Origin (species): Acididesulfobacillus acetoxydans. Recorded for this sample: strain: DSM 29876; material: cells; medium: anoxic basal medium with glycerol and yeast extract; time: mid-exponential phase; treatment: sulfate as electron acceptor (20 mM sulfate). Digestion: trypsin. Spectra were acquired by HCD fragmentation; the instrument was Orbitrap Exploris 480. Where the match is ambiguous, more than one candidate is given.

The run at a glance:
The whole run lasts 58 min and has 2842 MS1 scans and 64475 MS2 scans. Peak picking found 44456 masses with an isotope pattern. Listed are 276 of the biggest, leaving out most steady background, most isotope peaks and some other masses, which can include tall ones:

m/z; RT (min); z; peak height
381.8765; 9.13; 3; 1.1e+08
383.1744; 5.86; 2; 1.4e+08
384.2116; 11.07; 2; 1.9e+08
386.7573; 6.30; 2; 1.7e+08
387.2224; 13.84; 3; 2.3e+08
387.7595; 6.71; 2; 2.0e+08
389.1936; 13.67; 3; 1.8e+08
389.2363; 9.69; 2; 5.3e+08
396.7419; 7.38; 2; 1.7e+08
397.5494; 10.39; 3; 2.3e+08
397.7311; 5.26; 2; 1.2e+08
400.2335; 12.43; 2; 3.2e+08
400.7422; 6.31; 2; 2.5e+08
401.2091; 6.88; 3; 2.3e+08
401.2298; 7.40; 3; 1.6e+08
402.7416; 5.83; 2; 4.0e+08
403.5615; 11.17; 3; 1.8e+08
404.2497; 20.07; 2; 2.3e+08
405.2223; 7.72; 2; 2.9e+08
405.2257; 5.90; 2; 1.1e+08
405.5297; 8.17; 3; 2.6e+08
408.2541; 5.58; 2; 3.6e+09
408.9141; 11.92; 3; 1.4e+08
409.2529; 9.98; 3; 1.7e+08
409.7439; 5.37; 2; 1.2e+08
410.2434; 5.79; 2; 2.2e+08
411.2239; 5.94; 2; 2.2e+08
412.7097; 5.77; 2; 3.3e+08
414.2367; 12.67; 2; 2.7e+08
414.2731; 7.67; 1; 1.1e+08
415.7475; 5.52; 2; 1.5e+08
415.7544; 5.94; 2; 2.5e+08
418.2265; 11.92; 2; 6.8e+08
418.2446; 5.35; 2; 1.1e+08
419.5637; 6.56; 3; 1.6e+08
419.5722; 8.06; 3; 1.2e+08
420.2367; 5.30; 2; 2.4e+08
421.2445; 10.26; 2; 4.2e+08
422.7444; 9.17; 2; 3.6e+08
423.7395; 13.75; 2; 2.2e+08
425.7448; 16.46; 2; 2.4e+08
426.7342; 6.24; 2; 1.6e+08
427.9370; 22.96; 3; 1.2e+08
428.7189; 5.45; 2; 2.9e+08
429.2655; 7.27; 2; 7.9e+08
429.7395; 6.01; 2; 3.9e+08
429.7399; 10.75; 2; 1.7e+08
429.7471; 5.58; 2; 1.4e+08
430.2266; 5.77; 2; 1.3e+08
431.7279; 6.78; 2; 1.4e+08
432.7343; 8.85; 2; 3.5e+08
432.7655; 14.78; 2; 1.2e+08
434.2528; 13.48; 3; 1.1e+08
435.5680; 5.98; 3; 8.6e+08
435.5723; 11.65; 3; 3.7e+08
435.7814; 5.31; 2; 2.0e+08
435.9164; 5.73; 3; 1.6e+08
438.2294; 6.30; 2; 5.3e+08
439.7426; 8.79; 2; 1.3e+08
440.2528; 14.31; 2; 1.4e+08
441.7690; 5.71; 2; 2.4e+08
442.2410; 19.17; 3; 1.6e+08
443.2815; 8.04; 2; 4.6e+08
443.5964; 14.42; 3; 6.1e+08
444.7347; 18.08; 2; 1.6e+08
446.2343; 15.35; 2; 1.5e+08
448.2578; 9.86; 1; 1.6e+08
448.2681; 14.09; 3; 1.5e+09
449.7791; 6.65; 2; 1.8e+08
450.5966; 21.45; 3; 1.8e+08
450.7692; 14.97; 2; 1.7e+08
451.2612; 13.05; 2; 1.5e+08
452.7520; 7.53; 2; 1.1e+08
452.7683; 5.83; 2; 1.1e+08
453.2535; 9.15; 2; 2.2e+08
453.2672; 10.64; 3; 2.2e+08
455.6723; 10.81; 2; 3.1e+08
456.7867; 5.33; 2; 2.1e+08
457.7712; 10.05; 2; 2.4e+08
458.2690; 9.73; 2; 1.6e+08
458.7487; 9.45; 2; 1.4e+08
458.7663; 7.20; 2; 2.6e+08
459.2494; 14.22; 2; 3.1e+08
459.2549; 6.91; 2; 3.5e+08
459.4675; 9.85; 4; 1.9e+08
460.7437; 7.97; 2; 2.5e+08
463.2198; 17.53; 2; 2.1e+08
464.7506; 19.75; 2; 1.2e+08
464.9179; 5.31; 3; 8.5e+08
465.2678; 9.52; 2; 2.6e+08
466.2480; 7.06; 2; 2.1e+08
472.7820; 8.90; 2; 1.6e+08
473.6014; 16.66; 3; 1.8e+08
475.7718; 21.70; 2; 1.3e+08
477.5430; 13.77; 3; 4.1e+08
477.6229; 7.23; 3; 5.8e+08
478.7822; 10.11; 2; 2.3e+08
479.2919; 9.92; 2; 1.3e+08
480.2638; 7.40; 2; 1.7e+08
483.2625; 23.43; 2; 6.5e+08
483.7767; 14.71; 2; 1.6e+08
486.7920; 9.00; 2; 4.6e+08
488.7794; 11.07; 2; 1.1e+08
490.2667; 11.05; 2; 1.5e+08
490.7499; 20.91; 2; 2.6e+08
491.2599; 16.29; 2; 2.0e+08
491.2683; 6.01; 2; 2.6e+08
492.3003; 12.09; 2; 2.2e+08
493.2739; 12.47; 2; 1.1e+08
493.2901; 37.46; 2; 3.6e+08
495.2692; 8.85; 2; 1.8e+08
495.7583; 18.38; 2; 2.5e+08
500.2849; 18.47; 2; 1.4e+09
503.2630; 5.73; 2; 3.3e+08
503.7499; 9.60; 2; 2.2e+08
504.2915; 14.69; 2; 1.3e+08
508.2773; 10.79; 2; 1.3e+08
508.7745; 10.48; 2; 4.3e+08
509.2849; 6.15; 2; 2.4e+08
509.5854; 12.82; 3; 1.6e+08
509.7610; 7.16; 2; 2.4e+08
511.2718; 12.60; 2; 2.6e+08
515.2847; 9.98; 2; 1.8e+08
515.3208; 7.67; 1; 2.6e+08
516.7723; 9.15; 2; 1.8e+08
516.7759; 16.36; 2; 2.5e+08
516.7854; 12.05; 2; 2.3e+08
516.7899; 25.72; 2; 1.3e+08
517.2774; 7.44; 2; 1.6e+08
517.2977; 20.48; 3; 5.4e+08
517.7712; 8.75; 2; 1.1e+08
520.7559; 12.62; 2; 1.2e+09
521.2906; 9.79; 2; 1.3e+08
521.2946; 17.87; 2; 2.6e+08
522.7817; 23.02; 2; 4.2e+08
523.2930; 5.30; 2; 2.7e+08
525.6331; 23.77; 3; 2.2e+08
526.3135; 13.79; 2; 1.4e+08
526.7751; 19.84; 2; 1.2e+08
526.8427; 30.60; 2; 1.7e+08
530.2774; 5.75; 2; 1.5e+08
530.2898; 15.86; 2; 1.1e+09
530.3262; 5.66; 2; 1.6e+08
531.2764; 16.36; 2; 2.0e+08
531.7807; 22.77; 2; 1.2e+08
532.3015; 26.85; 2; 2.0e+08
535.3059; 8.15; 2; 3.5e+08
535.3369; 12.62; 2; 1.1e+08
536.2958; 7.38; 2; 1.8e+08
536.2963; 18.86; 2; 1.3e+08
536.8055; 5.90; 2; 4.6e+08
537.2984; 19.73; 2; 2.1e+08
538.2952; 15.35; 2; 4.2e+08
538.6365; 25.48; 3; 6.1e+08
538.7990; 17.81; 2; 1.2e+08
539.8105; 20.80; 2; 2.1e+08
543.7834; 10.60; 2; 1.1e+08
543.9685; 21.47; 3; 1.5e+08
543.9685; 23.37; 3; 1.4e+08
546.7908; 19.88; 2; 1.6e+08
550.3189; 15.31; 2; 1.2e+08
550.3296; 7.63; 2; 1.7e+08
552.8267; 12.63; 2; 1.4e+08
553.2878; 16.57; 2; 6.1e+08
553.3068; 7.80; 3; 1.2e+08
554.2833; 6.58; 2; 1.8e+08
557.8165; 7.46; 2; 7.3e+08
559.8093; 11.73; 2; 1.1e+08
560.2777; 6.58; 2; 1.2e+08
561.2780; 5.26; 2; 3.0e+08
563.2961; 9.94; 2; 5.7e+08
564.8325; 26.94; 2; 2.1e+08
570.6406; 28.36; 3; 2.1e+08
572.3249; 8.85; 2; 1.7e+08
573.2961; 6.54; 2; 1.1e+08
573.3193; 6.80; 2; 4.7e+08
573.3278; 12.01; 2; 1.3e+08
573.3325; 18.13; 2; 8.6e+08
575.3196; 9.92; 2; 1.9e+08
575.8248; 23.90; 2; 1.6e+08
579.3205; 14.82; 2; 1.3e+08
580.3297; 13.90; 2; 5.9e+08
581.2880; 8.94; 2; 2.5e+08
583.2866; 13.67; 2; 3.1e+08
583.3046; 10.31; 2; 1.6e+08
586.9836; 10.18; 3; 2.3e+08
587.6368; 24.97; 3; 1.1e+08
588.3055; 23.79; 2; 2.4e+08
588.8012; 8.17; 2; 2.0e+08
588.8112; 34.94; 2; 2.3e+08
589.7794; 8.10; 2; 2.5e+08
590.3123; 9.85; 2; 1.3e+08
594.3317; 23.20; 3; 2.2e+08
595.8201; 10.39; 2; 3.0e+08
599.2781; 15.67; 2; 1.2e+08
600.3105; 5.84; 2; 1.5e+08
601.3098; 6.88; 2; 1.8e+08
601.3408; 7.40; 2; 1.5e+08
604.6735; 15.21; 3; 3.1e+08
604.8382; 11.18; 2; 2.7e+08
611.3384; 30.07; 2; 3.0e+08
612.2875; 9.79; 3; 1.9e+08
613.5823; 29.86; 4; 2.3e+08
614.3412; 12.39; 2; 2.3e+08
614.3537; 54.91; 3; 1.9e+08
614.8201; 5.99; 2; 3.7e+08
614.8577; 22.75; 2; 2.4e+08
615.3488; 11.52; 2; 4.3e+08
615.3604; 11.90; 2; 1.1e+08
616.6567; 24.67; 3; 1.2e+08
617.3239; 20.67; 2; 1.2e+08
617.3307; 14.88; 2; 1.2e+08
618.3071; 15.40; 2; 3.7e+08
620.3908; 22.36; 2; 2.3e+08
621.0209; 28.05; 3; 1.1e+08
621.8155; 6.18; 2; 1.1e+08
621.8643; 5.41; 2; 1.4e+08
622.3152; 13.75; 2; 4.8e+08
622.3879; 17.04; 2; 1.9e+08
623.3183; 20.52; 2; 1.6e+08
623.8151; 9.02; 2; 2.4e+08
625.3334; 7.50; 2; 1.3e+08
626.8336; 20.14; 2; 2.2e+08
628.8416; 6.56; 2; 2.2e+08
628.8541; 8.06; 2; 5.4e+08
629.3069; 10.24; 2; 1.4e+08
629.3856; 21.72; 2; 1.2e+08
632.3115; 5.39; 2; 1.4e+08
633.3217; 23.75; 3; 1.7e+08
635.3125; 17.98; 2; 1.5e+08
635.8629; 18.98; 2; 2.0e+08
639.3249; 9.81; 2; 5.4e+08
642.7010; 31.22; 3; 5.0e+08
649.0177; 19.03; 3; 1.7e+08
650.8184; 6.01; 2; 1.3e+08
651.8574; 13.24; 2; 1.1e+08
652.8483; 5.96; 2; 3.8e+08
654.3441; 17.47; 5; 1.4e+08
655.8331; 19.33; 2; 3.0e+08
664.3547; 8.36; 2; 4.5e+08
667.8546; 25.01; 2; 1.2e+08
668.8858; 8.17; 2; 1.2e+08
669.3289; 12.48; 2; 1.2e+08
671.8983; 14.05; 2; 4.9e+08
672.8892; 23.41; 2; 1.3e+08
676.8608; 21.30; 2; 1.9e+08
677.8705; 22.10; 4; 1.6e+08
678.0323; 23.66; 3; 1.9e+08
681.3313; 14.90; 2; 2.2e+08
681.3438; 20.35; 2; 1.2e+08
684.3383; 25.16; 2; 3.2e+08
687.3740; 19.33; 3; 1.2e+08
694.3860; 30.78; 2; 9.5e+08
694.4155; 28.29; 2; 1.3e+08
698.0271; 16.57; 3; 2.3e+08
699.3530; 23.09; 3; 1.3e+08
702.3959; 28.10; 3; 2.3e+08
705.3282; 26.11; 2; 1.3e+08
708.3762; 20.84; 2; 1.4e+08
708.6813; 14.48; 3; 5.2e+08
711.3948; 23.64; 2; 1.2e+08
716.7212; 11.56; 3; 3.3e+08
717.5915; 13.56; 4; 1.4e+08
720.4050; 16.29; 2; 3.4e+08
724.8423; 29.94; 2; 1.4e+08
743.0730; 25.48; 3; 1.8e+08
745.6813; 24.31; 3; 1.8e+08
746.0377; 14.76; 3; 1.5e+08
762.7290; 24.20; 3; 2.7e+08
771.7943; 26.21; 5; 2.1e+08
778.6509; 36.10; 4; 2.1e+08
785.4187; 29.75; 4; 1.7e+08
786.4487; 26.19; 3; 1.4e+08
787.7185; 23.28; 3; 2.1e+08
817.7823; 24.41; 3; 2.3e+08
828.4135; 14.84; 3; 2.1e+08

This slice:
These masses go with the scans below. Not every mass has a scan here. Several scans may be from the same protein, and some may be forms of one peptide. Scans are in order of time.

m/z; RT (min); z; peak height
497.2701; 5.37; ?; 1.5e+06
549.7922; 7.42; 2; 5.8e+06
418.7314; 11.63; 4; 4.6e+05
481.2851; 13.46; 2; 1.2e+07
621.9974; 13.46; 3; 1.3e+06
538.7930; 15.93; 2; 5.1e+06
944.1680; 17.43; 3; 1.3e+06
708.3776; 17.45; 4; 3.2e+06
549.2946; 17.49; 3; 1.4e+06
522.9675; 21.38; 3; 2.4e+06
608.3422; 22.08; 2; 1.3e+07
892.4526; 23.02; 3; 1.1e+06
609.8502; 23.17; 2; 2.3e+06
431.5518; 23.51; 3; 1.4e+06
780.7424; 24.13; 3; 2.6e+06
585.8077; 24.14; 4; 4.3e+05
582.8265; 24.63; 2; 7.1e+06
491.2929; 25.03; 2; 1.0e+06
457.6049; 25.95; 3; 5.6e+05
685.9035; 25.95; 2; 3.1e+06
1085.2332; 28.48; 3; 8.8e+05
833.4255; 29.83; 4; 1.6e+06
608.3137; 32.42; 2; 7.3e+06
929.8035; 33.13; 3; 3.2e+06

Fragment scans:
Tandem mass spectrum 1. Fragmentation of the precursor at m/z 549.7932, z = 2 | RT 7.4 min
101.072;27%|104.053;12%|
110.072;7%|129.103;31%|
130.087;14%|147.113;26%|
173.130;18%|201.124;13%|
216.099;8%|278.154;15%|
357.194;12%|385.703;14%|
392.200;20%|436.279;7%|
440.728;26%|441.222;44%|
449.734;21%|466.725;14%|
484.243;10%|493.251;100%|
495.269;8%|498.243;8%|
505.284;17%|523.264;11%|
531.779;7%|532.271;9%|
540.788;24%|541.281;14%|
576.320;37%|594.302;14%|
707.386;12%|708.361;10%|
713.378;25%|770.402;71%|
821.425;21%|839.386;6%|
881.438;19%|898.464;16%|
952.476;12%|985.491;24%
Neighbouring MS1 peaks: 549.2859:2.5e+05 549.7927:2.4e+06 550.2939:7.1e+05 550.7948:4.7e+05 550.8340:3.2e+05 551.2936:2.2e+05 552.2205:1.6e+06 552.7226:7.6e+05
Shortlist: {"LSQGHALNMK": "very strong, 99%"}
From: Probable butyrate kinase (buk, A0A8S0WVZ8)
Annotated peaks: y9^2 = 493.25 | y7 = 770.40 | y8-NH3^2 = 441.22 | y5 = 576.32 | y1-H2O = 129.10 | imm(Q) = 101.07 | y1 = 147.11 | y6 = 713.38 | y9 = 985.49 | prec-H2O^2 = 540.79 | b8 = 821.43 | y8^2 = 449.73 | y3 = 392.20 | y8-NH3 = 881.44 | a2 = 173.13 | y4 = 505.28 | y8 = 898.46 | y2 = 278.15 | b6 = 594.30 | prec-NH3^2 = 541.28 | y7^2 = 385.70 | y1-NH3 = 130.09 | b2 = 201.12 | y6^2 = 357.19 | b7 = 707.39 | imm(M) = 104.05 | b9 = 952.48 | b5 = 523.26 | y9-H2O^2 = 484.24 | a5 = 495.27 | SQ internal = 216.10 | imm(H) = 110.07

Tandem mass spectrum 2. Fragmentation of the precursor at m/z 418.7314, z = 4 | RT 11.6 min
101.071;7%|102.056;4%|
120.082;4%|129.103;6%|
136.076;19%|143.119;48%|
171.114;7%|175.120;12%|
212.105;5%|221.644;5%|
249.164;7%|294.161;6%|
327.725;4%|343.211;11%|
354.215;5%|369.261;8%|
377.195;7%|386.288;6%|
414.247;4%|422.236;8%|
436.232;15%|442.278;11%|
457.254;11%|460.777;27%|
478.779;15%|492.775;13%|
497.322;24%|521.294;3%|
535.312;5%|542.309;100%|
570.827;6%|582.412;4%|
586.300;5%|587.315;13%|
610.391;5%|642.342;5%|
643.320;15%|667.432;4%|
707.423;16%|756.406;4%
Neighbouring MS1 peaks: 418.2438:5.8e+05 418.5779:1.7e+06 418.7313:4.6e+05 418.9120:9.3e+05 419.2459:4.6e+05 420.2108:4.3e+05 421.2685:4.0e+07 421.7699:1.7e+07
Shortlist: {"RAPDRGFALTPNQTK": "weak, 60%", "anything else": "weak, 40%"}
From: Urocanate hydratase (hutU, A0A8S0W209), if the peptide is right
Annotated peaks: b8^2 = 436.23 | b9^2 = 492.78 | y5 = 587.32 | imm(Q) = 101.07 | y1-H2O = 129.10 | y5^2 = 294.16 | b4-NH3^2 = 212.11 | imm(F) = 120.08
Likely also present: RVIQLGENPAR, charge 3, m/z 418.25; its peaks: y1 = 175.12 | y3 = 343.21 | b3 = 369.26 | y4 = 457.25 | b4 = 497.32 | y6 = 643.32

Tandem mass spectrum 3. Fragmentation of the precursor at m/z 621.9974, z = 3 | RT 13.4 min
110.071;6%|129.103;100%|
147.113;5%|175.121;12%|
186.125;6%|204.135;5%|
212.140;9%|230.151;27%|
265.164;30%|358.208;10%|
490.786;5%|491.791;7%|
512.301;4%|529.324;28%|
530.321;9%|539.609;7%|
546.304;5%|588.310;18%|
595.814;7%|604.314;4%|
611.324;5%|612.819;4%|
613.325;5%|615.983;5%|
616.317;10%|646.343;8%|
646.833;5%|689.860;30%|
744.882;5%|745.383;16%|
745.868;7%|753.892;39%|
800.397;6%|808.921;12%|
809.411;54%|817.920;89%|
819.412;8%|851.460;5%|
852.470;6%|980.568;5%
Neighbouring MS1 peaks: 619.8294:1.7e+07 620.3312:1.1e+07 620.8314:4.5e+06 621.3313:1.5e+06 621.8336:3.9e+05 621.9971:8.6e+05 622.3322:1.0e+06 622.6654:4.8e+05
Shortlist: {"TKQQSTFQALSDPTRR": "strong, 90%"}
From: HTH ArsR-type DNA-binding domain protein (DEACI_1034, A0A8S0WWM1)
Annotated peaks: y14^2 = 817.92 | y14-NH3^2 = 809.41 | y13^2 = 753.89 | y12^2 = 689.86 | y4^2 = 265.16 | y4 = 529.32 | b2 = 230.15 | y15^3 = 588.31 | y13-NH3^2 = 745.38 | y1 = 175.12 | y14-H2O^2 = 808.92 | prec-NH3^3 = 616.32 | b3 = 358.21 | b2-H2O = 212.14 | y11^2 = 646.34 | y10^2 = 595.81 | prec-H2O^3 = 615.98 | y13-H2O^2 = 744.88 | y4-NH3 = 512.30

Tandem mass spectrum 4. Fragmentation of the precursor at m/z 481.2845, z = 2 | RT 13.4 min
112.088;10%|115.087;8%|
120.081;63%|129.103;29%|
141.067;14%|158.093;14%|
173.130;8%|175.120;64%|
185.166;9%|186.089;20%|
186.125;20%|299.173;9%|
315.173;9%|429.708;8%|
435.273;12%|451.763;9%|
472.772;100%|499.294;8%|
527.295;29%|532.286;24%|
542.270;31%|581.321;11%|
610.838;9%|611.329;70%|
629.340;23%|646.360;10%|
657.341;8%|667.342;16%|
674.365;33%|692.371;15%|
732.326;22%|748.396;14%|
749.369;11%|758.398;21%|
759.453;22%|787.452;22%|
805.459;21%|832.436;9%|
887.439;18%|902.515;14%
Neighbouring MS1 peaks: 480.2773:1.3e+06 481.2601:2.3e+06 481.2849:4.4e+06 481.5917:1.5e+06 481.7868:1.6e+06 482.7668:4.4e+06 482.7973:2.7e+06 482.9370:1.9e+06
Shortlist: {"RIQEFIR": "very strong, 99%"}
From: Anthranilate synthase (DEACI_2586, A0A8S0XC57)
Annotated peaks: prec-NH3^2 = 472.77 | y1 = 175.12 | imm(F) = 120.08 | b5 = 674.37 | b4 = 527.30 | b6 = 787.45 | a6 = 759.45 | y6 = 805.46 | y5 = 692.37 | y1-NH3 = 158.09 | y3 = 435.27 | imm(R-NH3) = 112.09 | b5-NH3 = 657.34

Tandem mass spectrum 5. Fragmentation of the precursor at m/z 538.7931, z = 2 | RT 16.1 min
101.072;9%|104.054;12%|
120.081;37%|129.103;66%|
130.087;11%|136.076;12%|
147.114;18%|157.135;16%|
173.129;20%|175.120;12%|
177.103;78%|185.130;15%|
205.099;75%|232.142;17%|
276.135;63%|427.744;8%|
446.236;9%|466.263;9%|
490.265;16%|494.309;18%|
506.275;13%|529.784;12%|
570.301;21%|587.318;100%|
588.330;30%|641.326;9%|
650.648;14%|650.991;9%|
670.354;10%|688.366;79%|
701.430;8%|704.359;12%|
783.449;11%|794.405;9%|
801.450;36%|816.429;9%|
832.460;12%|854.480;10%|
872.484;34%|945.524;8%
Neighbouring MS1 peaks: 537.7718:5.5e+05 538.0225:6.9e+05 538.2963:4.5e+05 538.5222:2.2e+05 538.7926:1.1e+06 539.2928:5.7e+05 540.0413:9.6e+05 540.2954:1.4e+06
Shortlist: {"GFALTPNQTK": "very strong, 99%"}
From: Urocanate hydratase (hutU, A0A8S0W209)
Annotated peaks: b6 = 587.32 | y6 = 688.37 | a2 = 177.10 | b2 = 205.10 | y1-H2O = 129.10 | b3 = 276.14 | imm(F) = 120.08 | y7 = 801.45 | y8 = 872.48 | y1 = 147.11 | AL-CO internal = 157.14 | b5 = 490.27 | AL internal = 185.13 | prec-H2O^2 = 529.78 | y1-NH3 = 130.09 | y7-H2O = 783.45 | y8-H2O = 854.48 | y6-H2O = 670.35 | imm(Q) = 101.07 | y8-H2O^2 = 427.74

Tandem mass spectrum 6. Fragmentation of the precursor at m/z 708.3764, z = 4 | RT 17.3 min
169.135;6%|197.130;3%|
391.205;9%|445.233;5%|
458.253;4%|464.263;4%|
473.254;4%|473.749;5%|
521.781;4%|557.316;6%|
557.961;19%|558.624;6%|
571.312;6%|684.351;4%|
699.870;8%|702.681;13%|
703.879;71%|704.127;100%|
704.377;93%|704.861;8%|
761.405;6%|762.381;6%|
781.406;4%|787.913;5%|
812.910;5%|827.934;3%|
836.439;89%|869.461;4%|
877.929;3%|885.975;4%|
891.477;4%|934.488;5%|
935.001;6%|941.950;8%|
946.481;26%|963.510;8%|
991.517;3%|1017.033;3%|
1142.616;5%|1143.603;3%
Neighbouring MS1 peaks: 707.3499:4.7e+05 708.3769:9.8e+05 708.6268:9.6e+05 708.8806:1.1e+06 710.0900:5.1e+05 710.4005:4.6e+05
Shortlist: {"QPVRPAEAGGPVPGPPREEKPPEPWR": "strong, 90%"}
From: Anthranilate synthase (DEACI_2586, A0A8S0XC57)
Annotated peaks: prec-NH3^4 = 704.13 | prec-NH3^4 M+1 = 704.38 | y14^2 = 836.44 | prec-H2O^4 = 703.88 | b10-NH3 = 946.48 | y14^3 = 557.96 | y6^2 = 391.21 | b10 = 963.51 | b12-H2O^2 = 571.31 | PV-CO internal = 169.14 | b7-NH3 = 761.41 | y13^2 = 787.91 | b9-NH3^2 = 445.23 | b10-NH3^2 = 473.75 | y3 = 458.25 | b10-H2O^2 = 473.25 | y6 = 781.41 | b11-H2O^2 = 521.78 | y5 = 684.35 | y15^2 = 885.98 | b4-NH3 = 464.26 | PV internal = 197.13 | y18^2 = 991.52 | b20-NH3^2 = 1017.03

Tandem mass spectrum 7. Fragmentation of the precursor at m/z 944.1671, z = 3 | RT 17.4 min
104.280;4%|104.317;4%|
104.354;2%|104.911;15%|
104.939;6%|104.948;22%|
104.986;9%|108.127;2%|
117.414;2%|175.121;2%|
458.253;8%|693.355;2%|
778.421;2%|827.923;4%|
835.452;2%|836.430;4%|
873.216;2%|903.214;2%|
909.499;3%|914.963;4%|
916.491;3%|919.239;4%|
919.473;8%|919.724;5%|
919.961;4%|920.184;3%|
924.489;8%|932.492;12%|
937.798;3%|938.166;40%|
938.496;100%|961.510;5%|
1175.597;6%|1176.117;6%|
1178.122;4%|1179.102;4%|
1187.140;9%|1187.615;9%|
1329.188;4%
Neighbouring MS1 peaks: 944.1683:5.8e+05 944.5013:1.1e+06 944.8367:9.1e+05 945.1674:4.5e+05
Shortlist: {"QPVRPAEAGGPVPGPPREEKPPEPWR": "weak, 60%", "anything else": "weak, 40%"}
From: Anthranilate synthase (DEACI_2586, A0A8S0XC57), if the peptide is right
Annotated peaks: prec-NH3^3 = 938.50 | prec-H2O^3 = 938.17 | b23^2 = 1187.14 | y3 = 458.25 | y22^2 = 1175.60 | b19^2 = 961.51 | y14-NH3^2 = 827.92 | y14^2 = 836.43 | b23-H2O^2 = 1178.12 | y7 = 909.50 | b7 = 778.42 | y1 = 175.12

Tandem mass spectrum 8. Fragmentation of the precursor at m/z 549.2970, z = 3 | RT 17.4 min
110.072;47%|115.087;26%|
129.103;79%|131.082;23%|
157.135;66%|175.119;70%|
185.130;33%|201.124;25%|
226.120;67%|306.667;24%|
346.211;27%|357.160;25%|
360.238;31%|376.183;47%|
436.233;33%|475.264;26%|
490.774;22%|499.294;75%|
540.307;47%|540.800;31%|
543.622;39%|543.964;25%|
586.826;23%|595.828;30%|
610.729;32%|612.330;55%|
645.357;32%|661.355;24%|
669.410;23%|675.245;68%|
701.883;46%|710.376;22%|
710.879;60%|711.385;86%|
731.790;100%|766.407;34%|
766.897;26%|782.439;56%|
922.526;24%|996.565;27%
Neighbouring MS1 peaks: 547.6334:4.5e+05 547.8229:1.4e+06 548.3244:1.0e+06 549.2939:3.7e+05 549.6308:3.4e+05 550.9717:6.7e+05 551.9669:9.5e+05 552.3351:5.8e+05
Shortlist: no reliable match

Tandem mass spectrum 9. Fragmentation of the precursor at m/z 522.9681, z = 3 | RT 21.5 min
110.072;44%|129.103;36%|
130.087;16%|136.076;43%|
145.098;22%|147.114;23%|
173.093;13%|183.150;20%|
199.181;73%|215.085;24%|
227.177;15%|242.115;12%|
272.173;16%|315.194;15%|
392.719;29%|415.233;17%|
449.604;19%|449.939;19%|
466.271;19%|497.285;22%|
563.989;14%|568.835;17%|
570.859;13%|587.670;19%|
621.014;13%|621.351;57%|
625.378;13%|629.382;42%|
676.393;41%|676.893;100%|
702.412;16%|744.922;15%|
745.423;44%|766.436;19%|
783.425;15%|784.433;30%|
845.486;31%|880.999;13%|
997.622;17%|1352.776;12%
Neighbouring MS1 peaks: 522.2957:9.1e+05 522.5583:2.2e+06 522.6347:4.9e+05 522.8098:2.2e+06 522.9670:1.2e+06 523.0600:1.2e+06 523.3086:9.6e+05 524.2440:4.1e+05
Shortlist: {"YGPLIEKHPLFPR": "very strong, 99%"}
From: Diaminopimelate epimerase (dapF, A0A8S0XCU0)
Annotated peaks: imm(H) = 110.07 | imm(Y) = 136.08 | y5 = 629.38 | b7-NH3 = 784.43 | b7-NH3^2 = 392.72 | y11^3 M+1 = 449.94 | y11^3 = 449.60 | y6 = 766.44 | y9^2 = 568.84 | y12^2 = 702.41 | y2 = 272.17 | y5^2 = 315.19 | y10^2 = 625.38

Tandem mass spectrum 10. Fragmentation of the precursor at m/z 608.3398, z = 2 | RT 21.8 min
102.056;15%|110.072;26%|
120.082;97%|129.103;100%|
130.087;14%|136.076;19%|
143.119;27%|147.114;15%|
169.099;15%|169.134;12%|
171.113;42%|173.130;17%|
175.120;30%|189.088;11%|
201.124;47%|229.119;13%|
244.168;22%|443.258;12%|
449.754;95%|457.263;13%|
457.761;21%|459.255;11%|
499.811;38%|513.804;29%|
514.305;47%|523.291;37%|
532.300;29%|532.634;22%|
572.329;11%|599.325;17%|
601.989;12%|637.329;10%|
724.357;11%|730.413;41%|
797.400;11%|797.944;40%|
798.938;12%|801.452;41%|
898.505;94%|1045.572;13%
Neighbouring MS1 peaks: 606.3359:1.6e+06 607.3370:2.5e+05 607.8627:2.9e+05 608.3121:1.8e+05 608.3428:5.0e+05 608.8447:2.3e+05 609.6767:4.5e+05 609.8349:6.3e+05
Shortlist: {"AVFPAGTLSGAPK": "strong, 90%"}
From: Anthranilate synthase (DEACI_2586, A0A8S0XC57)
Annotated peaks: y1-H2O = 129.10 | imm(F) = 120.08 | y10^2 = 449.75 | y10 = 898.51 | LS internal = 201.12 | b2 = 171.11 | y8 = 730.41 | y9 = 801.45 | y11^2 = 523.29 | a2 = 143.12 | y2 = 244.17 | LS-CO internal = 173.13 | PA internal = 169.10 | y1 = 147.11 | y1-NH3 = 130.09 | y11 = 1045.57 | y5 = 459.26

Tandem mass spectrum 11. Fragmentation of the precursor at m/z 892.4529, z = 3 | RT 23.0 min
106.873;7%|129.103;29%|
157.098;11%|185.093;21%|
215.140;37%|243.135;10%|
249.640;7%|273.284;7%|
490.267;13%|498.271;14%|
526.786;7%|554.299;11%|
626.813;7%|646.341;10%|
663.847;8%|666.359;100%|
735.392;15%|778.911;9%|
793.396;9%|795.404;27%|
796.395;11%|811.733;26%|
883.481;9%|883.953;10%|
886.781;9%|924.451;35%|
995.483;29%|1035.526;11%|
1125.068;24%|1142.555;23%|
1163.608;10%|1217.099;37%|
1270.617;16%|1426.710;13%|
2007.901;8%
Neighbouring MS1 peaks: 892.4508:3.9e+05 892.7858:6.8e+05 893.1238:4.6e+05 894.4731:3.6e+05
Shortlist: {"EIPSPEGSKQPVGVQFAEEPAPPER": "strong, 90%"}
From: Anthranilate synthase (DEACI_2586, A0A8S0XC57)
Annotated peaks: y6 = 666.36 | y23^2 = 1217.10 | a2 = 215.14 | y8 = 924.45 | y9 = 995.48 | VG-CO internal = 129.10 | y7 = 795.40 | y21^2 = 1125.07 | y10 = 1142.56 | PS internal = 185.09 | y11 = 1270.62 | y4 = 498.27 | y13 = 1426.71 | b10-H2O = 1035.53 | VG internal = 157.10 | b2 = 243.14 | prec-NH3^3 = 886.78 | y4^2 = 249.64 | y11-H2O^2 = 626.81

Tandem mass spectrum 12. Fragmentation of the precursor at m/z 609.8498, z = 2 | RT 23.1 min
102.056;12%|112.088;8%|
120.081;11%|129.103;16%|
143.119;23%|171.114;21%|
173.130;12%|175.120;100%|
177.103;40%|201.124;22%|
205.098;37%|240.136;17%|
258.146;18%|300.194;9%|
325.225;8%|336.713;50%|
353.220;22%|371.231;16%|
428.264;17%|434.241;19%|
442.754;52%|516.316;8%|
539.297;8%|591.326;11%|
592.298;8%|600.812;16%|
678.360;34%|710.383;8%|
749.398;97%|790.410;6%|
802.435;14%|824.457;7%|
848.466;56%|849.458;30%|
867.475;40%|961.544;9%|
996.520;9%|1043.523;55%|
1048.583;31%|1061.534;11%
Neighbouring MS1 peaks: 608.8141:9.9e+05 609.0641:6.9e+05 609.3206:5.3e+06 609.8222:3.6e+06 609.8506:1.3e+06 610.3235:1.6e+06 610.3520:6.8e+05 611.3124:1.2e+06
Shortlist: {"AVSLVASYPGVR": "very strong, 99%"}
From: Cytidylate kinase (cmk, A0A8S0WPN0)
Annotated peaks: y1 = 175.12 | y7 = 749.40 | y8 = 848.47 | y6 = 678.36 | y10 = 1048.58 | a2 = 143.12 | b4-H2O = 353.22 | SL internal = 201.12 | b2 = 171.11 | b3 = 258.15 | b3-H2O = 240.14 | y4 = 428.26 | b4 = 371.23 | SL-CO internal = 173.13 | y5 = 591.33 | y9 = 961.54 | VSL internal = 300.19 | imm(R-NH3) = 112.09

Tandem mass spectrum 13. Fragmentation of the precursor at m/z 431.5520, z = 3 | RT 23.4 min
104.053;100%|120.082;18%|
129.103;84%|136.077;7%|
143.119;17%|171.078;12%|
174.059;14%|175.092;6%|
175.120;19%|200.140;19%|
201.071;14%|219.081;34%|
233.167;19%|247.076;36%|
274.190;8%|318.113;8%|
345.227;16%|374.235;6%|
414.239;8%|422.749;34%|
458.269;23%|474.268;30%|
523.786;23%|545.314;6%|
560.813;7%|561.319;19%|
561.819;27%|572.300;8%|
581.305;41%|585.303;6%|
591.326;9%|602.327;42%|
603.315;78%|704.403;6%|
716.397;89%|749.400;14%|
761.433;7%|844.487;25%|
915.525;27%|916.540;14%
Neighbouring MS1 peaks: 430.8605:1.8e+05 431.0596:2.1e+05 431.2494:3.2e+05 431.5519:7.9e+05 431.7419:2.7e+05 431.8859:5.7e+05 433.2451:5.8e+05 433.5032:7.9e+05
Shortlist: {"MDMAKIEEAVR": "very strong, 99%"}
From: GTP cyclohydrolase 1 (folE, A0A8S0WFR2)
Annotated peaks: imm(M) = 104.05 | y6 = 716.40 | y5 = 603.32 | y10^2 = 581.31 | b2 = 247.08 | y7^2 = 422.75 | a2 = 219.08 | y4 = 474.27 | y8 = 915.53 | y7 = 844.49 | y9^2 = 523.79 | y8^2 = 458.27 | y1 = 175.12 | AK internal = 200.14 | y3 = 345.23 | DMA internal = 318.11 | y10-H2O^2 = 572.30 | y7-NH3^2 = 414.24 | y2 = 274.19 | y5-H2O = 585.30

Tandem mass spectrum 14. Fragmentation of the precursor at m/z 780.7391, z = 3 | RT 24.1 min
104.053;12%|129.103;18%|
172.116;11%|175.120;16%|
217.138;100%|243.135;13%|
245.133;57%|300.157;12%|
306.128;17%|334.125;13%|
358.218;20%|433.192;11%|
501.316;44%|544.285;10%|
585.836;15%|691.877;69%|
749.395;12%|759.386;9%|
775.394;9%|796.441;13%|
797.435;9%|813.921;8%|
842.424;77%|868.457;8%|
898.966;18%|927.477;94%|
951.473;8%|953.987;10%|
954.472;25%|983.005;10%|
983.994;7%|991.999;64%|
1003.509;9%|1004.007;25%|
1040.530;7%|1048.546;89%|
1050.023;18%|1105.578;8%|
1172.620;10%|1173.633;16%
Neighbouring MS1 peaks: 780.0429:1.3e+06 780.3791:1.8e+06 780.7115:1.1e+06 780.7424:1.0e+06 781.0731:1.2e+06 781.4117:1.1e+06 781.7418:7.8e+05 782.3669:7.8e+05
Shortlist: {"MILEGIGEDPDREGLVDTPKR": "very strong, 99%"}
From: GTP cyclohydrolase 1 (folE, A0A8S0WFR2)
Annotated peaks: a2 = 217.14 | y17^2 = 927.48 | y19^2 = 1048.55 | y15^2 = 842.42 | y12^2 = 691.88 | y18^2 = 992.00 | b2 = 245.13 | y4 = 501.32 | b3 = 358.22 | y16^2 = 898.97 | y1 = 175.12 | y10^2 = 585.84 | LE internal = 243.14 | imm(M) = 104.05 | LEG internal = 300.16 | y13^2 = 749.40 | b5 = 544.29

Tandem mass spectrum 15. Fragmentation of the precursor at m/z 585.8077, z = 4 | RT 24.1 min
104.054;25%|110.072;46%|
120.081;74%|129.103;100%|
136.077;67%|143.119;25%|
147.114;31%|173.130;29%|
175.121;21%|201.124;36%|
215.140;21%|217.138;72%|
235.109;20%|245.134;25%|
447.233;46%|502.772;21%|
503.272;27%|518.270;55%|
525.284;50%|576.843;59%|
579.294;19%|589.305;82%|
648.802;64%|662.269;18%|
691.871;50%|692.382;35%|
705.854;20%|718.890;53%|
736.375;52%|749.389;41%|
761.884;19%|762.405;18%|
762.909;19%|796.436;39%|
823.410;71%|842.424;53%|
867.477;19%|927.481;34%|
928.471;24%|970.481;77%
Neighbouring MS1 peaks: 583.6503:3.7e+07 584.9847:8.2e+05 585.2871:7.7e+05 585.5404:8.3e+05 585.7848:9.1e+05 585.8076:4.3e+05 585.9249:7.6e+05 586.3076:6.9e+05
The same neutral mass as scan 14, at another charge and at about the same time. The peaks in common include scan 14's b2, y1, y12^2, y13^2, y15^2 and y17^2.
Shortlist: {"MILEGIGEDPDREGLVDTPKR": "strong, 90%"}
From: GTP cyclohydrolase 1 (folE, A0A8S0WFR2)
Annotated peaks: a2 = 217.14 | y10-H2O^2 = 576.84 | y15^2 = 842.42 | y12^2 = 691.87 | y13^2 = 749.39 | y17^2 = 927.48 | imm(M) = 104.05 | b2 = 245.13 | y1 = 175.12

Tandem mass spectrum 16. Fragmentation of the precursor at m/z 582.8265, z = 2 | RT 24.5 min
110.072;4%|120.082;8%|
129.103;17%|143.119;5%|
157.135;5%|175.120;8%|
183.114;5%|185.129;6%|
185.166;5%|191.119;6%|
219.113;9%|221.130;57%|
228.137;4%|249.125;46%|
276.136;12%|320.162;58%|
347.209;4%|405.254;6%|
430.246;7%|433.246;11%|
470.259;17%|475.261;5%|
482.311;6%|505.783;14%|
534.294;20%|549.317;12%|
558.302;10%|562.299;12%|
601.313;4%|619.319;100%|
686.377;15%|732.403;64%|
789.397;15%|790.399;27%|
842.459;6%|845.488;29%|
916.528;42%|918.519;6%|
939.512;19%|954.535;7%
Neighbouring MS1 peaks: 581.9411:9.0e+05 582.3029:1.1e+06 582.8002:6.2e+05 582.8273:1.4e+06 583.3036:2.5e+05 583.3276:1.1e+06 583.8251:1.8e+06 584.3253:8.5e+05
Shortlist: {"TFALLGSTQAR": "very strong, 99%"}
From: Hydantoin utilization protein B (DEACI_1482, A0A8S0W7J1)
Annotated peaks: y6 = 619.32 | y7 = 732.40 | b3 = 320.16 | a2 = 221.13 | b2 = 249.13 | y9 = 916.53 | y8 = 845.49 | y5 = 562.30 | b4 = 433.25 | FA internal = 219.11 | y1 = 175.12 | imm(F) = 120.08 | FA-CO internal = 191.12 | a4 = 405.25 | AL internal = 185.13 | AL-CO internal = 157.14 | y4 = 475.26 | y6-H2O = 601.31

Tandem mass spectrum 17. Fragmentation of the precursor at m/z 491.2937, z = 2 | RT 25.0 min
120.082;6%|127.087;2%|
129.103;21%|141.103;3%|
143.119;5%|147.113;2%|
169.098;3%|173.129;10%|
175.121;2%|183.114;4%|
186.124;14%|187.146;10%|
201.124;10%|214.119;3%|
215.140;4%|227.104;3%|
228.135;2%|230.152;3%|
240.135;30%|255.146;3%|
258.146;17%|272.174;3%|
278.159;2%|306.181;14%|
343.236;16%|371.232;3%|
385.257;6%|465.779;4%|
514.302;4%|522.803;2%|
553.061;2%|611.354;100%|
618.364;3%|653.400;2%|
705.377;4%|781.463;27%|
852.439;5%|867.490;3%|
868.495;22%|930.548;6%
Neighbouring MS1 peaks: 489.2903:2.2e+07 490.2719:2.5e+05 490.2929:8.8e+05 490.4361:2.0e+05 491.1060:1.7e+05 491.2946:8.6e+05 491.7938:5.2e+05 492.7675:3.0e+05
Shortlist: {"LSGLPELPR": "very strong, 99%"}
From: Probable butyrate kinase (buk, A0A8S0WVZ8)
Annotated peaks: y5 = 611.35 | b3-H2O = 240.14 | y7 = 781.46 | y8 = 868.50 | b3 = 258.15 | a4 = 343.24 | y5^2 = 306.18 | b2 = 201.12 | a2 = 173.13 | y3 = 385.26 | b2-H2O = 183.11 | y4 = 514.30 | y2-NH3 = 255.15 | y2 = 272.17 | a3 = 230.15 | PE internal = 227.10 | b4 = 371.23 | y1 = 175.12

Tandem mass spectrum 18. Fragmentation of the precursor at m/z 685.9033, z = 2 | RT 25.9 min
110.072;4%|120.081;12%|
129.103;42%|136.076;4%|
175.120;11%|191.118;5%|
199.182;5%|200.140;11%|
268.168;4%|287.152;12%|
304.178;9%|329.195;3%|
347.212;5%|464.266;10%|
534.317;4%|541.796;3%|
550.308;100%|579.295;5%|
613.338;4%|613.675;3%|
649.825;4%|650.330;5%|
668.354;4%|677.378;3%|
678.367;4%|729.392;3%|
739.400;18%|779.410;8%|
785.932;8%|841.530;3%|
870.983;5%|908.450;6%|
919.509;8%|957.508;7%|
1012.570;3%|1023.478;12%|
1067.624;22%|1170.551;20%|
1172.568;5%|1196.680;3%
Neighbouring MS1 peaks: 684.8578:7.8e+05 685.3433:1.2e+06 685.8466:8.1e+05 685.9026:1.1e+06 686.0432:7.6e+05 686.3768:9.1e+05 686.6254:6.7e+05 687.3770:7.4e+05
Shortlist: {"FRPEAGILQLAR": "strong, 90%"}
From: Anthranilate synthase (DEACI_2586, A0A8S0XC57)
Annotated peaks: y10 = 1067.62 | imm(F) = 120.08 | b2-NH3 = 287.15 | y1 = 175.12 | b2 = 304.18 | y10^2 = 534.32 | y8 = 841.53 | b11 = 1196.68 | b9 = 1012.57

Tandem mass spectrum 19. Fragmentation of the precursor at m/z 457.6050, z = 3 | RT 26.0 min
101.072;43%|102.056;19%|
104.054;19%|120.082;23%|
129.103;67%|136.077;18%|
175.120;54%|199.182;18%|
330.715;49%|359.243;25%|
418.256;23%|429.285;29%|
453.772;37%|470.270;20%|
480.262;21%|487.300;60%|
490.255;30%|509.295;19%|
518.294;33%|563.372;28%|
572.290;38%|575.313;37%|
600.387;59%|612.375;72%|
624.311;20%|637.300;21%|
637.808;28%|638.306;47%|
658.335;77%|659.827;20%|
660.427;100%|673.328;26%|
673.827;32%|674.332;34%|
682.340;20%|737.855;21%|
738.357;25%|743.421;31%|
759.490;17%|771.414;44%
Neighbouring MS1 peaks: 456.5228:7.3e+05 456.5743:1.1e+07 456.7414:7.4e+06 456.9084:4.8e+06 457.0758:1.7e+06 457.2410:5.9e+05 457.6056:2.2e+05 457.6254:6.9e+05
Shortlist: {"FRPEAGILQLAR": "very strong, 99%"}
From: Anthranilate synthase (DEACI_2586, A0A8S0XC57)
Annotated peaks: b6 = 658.34 | y11^2 = 612.38 | y4 = 487.30 | y5 = 600.39 | y1 = 175.12 | b7 = 771.41 | imm(Q) = 101.07 | a7 = 743.42 | y3 = 359.24 | imm(F) = 120.08 | y4-NH3 = 470.27 | imm(E) = 102.06

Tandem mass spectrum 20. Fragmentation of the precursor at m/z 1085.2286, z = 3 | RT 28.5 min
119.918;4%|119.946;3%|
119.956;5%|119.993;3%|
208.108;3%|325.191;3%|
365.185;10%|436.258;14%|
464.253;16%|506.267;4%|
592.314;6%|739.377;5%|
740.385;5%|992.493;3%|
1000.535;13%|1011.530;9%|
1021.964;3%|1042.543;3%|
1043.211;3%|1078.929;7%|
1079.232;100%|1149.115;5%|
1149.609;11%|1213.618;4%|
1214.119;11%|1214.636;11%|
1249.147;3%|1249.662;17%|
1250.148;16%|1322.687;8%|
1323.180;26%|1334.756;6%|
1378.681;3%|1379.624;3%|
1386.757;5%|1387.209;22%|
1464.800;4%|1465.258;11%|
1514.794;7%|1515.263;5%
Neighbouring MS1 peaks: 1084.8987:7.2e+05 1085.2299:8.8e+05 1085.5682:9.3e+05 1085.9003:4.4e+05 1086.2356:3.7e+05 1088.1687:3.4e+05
Shortlist: {"QPVGVQ(deam)FAEEPAPPERGEPILPAEGSLAGGPR": "moderate, 80%", "anything else": "very weak, 20%"}
From: Anthranilate synthase (DEACI_2586, A0A8S0XC57), if the peptide is right
Annotated peaks: prec-H2O^3 = 1079.23 | y27^2 = 1387.21 | b5-NH3 = 464.25 | y20^2 = 1000.54 | y29^2 = 1465.26 | y24^2 M+1 = 1214.12 | y23^2 M+1 = 1149.61 | b4-NH3 = 365.19 | y11 = 1011.53 | y26^2 = 1322.69 | y30^2 = 1514.79 | b6-H2O = 592.31 | y14 = 1334.76 | b7-H2O = 739.38 | y23^2 = 1149.12 | y24^2 = 1213.62 | y11^2 = 506.27 | y31^3 = 1042.54 | y27-NH3^2 = 1378.68 | y25^2 = 1249.15 | b3 = 325.19 | b2-H2O = 208.11

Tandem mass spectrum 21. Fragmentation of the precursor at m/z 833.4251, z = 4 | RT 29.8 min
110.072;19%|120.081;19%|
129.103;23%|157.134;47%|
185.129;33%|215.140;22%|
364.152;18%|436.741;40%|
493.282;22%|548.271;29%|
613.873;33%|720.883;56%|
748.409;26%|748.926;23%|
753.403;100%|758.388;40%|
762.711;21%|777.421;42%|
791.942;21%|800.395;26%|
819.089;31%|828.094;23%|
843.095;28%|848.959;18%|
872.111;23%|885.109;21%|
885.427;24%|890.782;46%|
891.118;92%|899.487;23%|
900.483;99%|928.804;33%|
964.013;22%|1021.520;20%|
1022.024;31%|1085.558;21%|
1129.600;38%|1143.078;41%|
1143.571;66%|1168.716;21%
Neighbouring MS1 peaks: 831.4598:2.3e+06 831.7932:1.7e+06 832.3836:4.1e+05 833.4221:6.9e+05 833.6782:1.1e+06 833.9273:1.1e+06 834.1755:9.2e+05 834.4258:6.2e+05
Shortlist: {"AITDFLGSAGIDQDETNSGPDLKIPGRGVSGSR": "strong, 90%"}
From: Anthranilate synthase (DEACI_2586, A0A8S0XC57)
Annotated peaks: y27^3 M+1 = 891.12 | b12-H2O = 1143.57 | a2 = 157.13 | y27^3 = 890.78 | y22^2 = 1143.08 | y9^2 = 436.74 | y8-NH3 = 758.39 | b2 = 185.13 | y12^2 = 613.87 | y24^3 = 819.09 | y20^2 M+1 = 1022.02 | b5 = 548.27 | y18^2 = 899.49 | y19^2 = 964.01 | y10^2 = 493.28 | IT internal = 215.14 | y16^2 = 791.94 | y21^2 = 1085.56 | y20^2 = 1021.52 | imm(F) = 120.08 | TDF internal = 364.15 | y17^2 = 848.96

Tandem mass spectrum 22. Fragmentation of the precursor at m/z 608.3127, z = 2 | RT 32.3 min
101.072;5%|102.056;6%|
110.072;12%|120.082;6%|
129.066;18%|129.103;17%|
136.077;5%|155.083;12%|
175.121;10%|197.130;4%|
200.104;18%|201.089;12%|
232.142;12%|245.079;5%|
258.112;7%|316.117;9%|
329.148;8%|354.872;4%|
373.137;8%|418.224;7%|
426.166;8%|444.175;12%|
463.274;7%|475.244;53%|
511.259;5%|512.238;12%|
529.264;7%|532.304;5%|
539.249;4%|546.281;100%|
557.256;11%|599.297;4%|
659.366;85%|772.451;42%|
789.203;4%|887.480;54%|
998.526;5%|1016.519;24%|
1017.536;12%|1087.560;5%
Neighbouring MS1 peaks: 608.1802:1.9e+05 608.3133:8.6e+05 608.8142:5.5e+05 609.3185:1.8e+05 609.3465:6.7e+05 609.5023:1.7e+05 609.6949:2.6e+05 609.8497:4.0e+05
Shortlist: {"AGAEDLLAGWGR": "very strong, 99%"}
From: Anthranilate synthase (DEACI_2586, A0A8S0XC57)
Annotated peaks: y5 = 546.28 | y6 = 659.37 | y8 = 887.48 | y4 = 475.24 | y7 = 772.45 | y9 = 1016.52 | b3 = 200.10 | b2 = 129.07 | b5 = 444.18 | y2 = 232.14 | AE internal = 201.09 | b6 = 557.26 | y1 = 175.12 | AED internal = 316.12 | GAED internal = 373.14 | b5-H2O = 426.17 | b4 = 329.15 | GAE internal = 258.11 | y3 = 418.22 | a6 = 529.26 | imm(E) = 102.06 | ED internal = 245.08 | a2 = 101.07 | y10 = 1087.56 | b6-H2O = 539.25

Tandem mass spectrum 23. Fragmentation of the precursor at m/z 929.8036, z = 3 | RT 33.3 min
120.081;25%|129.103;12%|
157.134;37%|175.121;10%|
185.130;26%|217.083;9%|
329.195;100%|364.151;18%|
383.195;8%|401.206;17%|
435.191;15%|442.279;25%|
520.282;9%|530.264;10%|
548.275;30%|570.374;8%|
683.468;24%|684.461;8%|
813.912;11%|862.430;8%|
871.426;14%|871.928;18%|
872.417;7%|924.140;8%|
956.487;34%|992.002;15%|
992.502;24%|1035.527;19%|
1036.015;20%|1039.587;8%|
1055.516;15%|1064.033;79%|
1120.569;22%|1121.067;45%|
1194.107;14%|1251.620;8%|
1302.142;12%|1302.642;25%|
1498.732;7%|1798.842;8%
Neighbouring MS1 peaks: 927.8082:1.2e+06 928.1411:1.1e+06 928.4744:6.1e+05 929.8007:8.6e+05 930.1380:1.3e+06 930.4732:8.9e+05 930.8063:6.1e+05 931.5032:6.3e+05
Compared with scan 21, this peptide measures about 543.28 Da lighter. Shared peaks include that scan's b2 and b5. Moved by the same mass, divided by the ion's charge: scan 21's y21^2 to 813.91 (y15^2 here), y22^2 to 871.43 (y16^2 here).
Shortlist: {"AITDFLGSAGIDQDETNSGPDLKIPGR": "very strong, 99%"}
From: Anthranilate synthase (DEACI_2586, A0A8S0XC57)
Annotated peaks: y3 = 329.20 | y21^2 = 1064.03 | y22^2 M+1 = 1121.07 | a2 = 157.13 | y18^2 = 956.49 | b5 = 548.28 | b2 = 185.13 | imm(F) = 120.08 | y4 = 442.28 | y25^2 M+1 = 1302.64 | y6 = 683.47 | y19^2 M+1 = 992.50 | y22^2 = 1120.57 | y20^2 = 1035.53 | TDF internal = 364.15 | y16^2 M+1 = 871.93 | b4 = 401.21 | y19^2 = 992.00 | y21-NH3^2 = 1055.52 | y16^2 = 871.43 | y23^2 = 1194.11 | y25^2 = 1302.14 | y15^2 = 813.91 | b5-H2O = 530.26 | y1 = 175.12 | TD internal = 217.08 | a5 = 520.28 | prec-NH3^3 = 924.14 | y10 = 1039.59 | b4-H2O = 383.20 | y16-H2O^2 = 862.43 | y5 = 570.37 | y24^2 = 1251.62

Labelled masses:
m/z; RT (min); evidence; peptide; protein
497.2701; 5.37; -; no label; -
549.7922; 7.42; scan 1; LSQGHALNMK; buk
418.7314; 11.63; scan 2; RAPDRGFALTPNQTK (uncertain); hutU, if the peptide is right
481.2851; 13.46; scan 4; RIQEFIR; Anthranilate synthase (A0A8S0XC57)
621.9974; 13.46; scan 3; TKQQSTFQALSDPTRR; HTH ArsR-type DNA-binding domain protein (A0A8S0WWM1)
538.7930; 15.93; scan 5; GFALTPNQTK; hutU
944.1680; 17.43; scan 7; QPVRPAEAGGPVPGPPREEKPPEPWR (uncertain); Anthranilate synthase (A0A8S0XC57), if the peptide is right
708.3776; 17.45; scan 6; QPVRPAEAGGPVPGPPREEKPPEPWR; Anthranilate synthase (A0A8S0XC57)
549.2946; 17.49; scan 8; no label; -
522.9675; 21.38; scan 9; YGPLIEKHPLFPR; dapF
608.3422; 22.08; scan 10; AVFPAGTLSGAPK; Anthranilate synthase (A0A8S0XC57)
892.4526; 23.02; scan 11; EIPSPEGSKQPVGVQFAEEPAPPER; Anthranilate synthase (A0A8S0XC57)
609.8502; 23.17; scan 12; AVSLVASYPGVR; cmk
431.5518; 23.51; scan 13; MDMAKIEEAVR; folE
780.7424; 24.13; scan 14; MILEGIGEDPDREGLVDTPKR; folE
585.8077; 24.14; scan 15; MILEGIGEDPDREGLVDTPKR; folE
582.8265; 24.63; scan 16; TFALLGSTQAR; Hydantoin utilization protein B (A0A8S0W7J1)
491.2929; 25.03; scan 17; LSGLPELPR; buk
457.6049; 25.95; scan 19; FRPEAGILQLAR; Anthranilate synthase (A0A8S0XC57)
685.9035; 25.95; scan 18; FRPEAGILQLAR; Anthranilate synthase (A0A8S0XC57)
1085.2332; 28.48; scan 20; QPVGVQ(deam)FAEEPAPPERGEPILPAEGSLAGGPR (uncertain); Anthranilate synthase (A0A8S0XC57), if the peptide is right
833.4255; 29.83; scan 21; AITDFLGSAGIDQDETNSGPDLKIPGRGVSGSR; Anthranilate synthase (A0A8S0XC57)
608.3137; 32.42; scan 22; AGAEDLLAGWGR; Anthranilate synthase (A0A8S0XC57)
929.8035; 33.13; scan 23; AITDFLGSAGIDQDETNSGPDLKIPGR; Anthranilate synthase (A0A8S0XC57)

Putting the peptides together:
- Scans 1 and 17: 2 peptides of Probable butyrate kinase (buk, A0A8S0WVZ8). These scans cover residues 176-194 of its 390 residues.
- Scans 4, 6, 10, 11, 18, 19, 21, 22 and 23: 8 peptides of Anthranilate synthase (DEACI_2586, A0A8S0XC57). These scans cover residues 65-76, 202-246, 256-280, 303-328, 342-348 and 503-515 of its 602 residues. Scans 7 and 20 may belong here too.
- Scans 13, 14 and 15: 2 peptides of GTP cyclohydrolase 1 (folE, A0A8S0WFR2). These scans cover residues 1-32 of its 188 residues.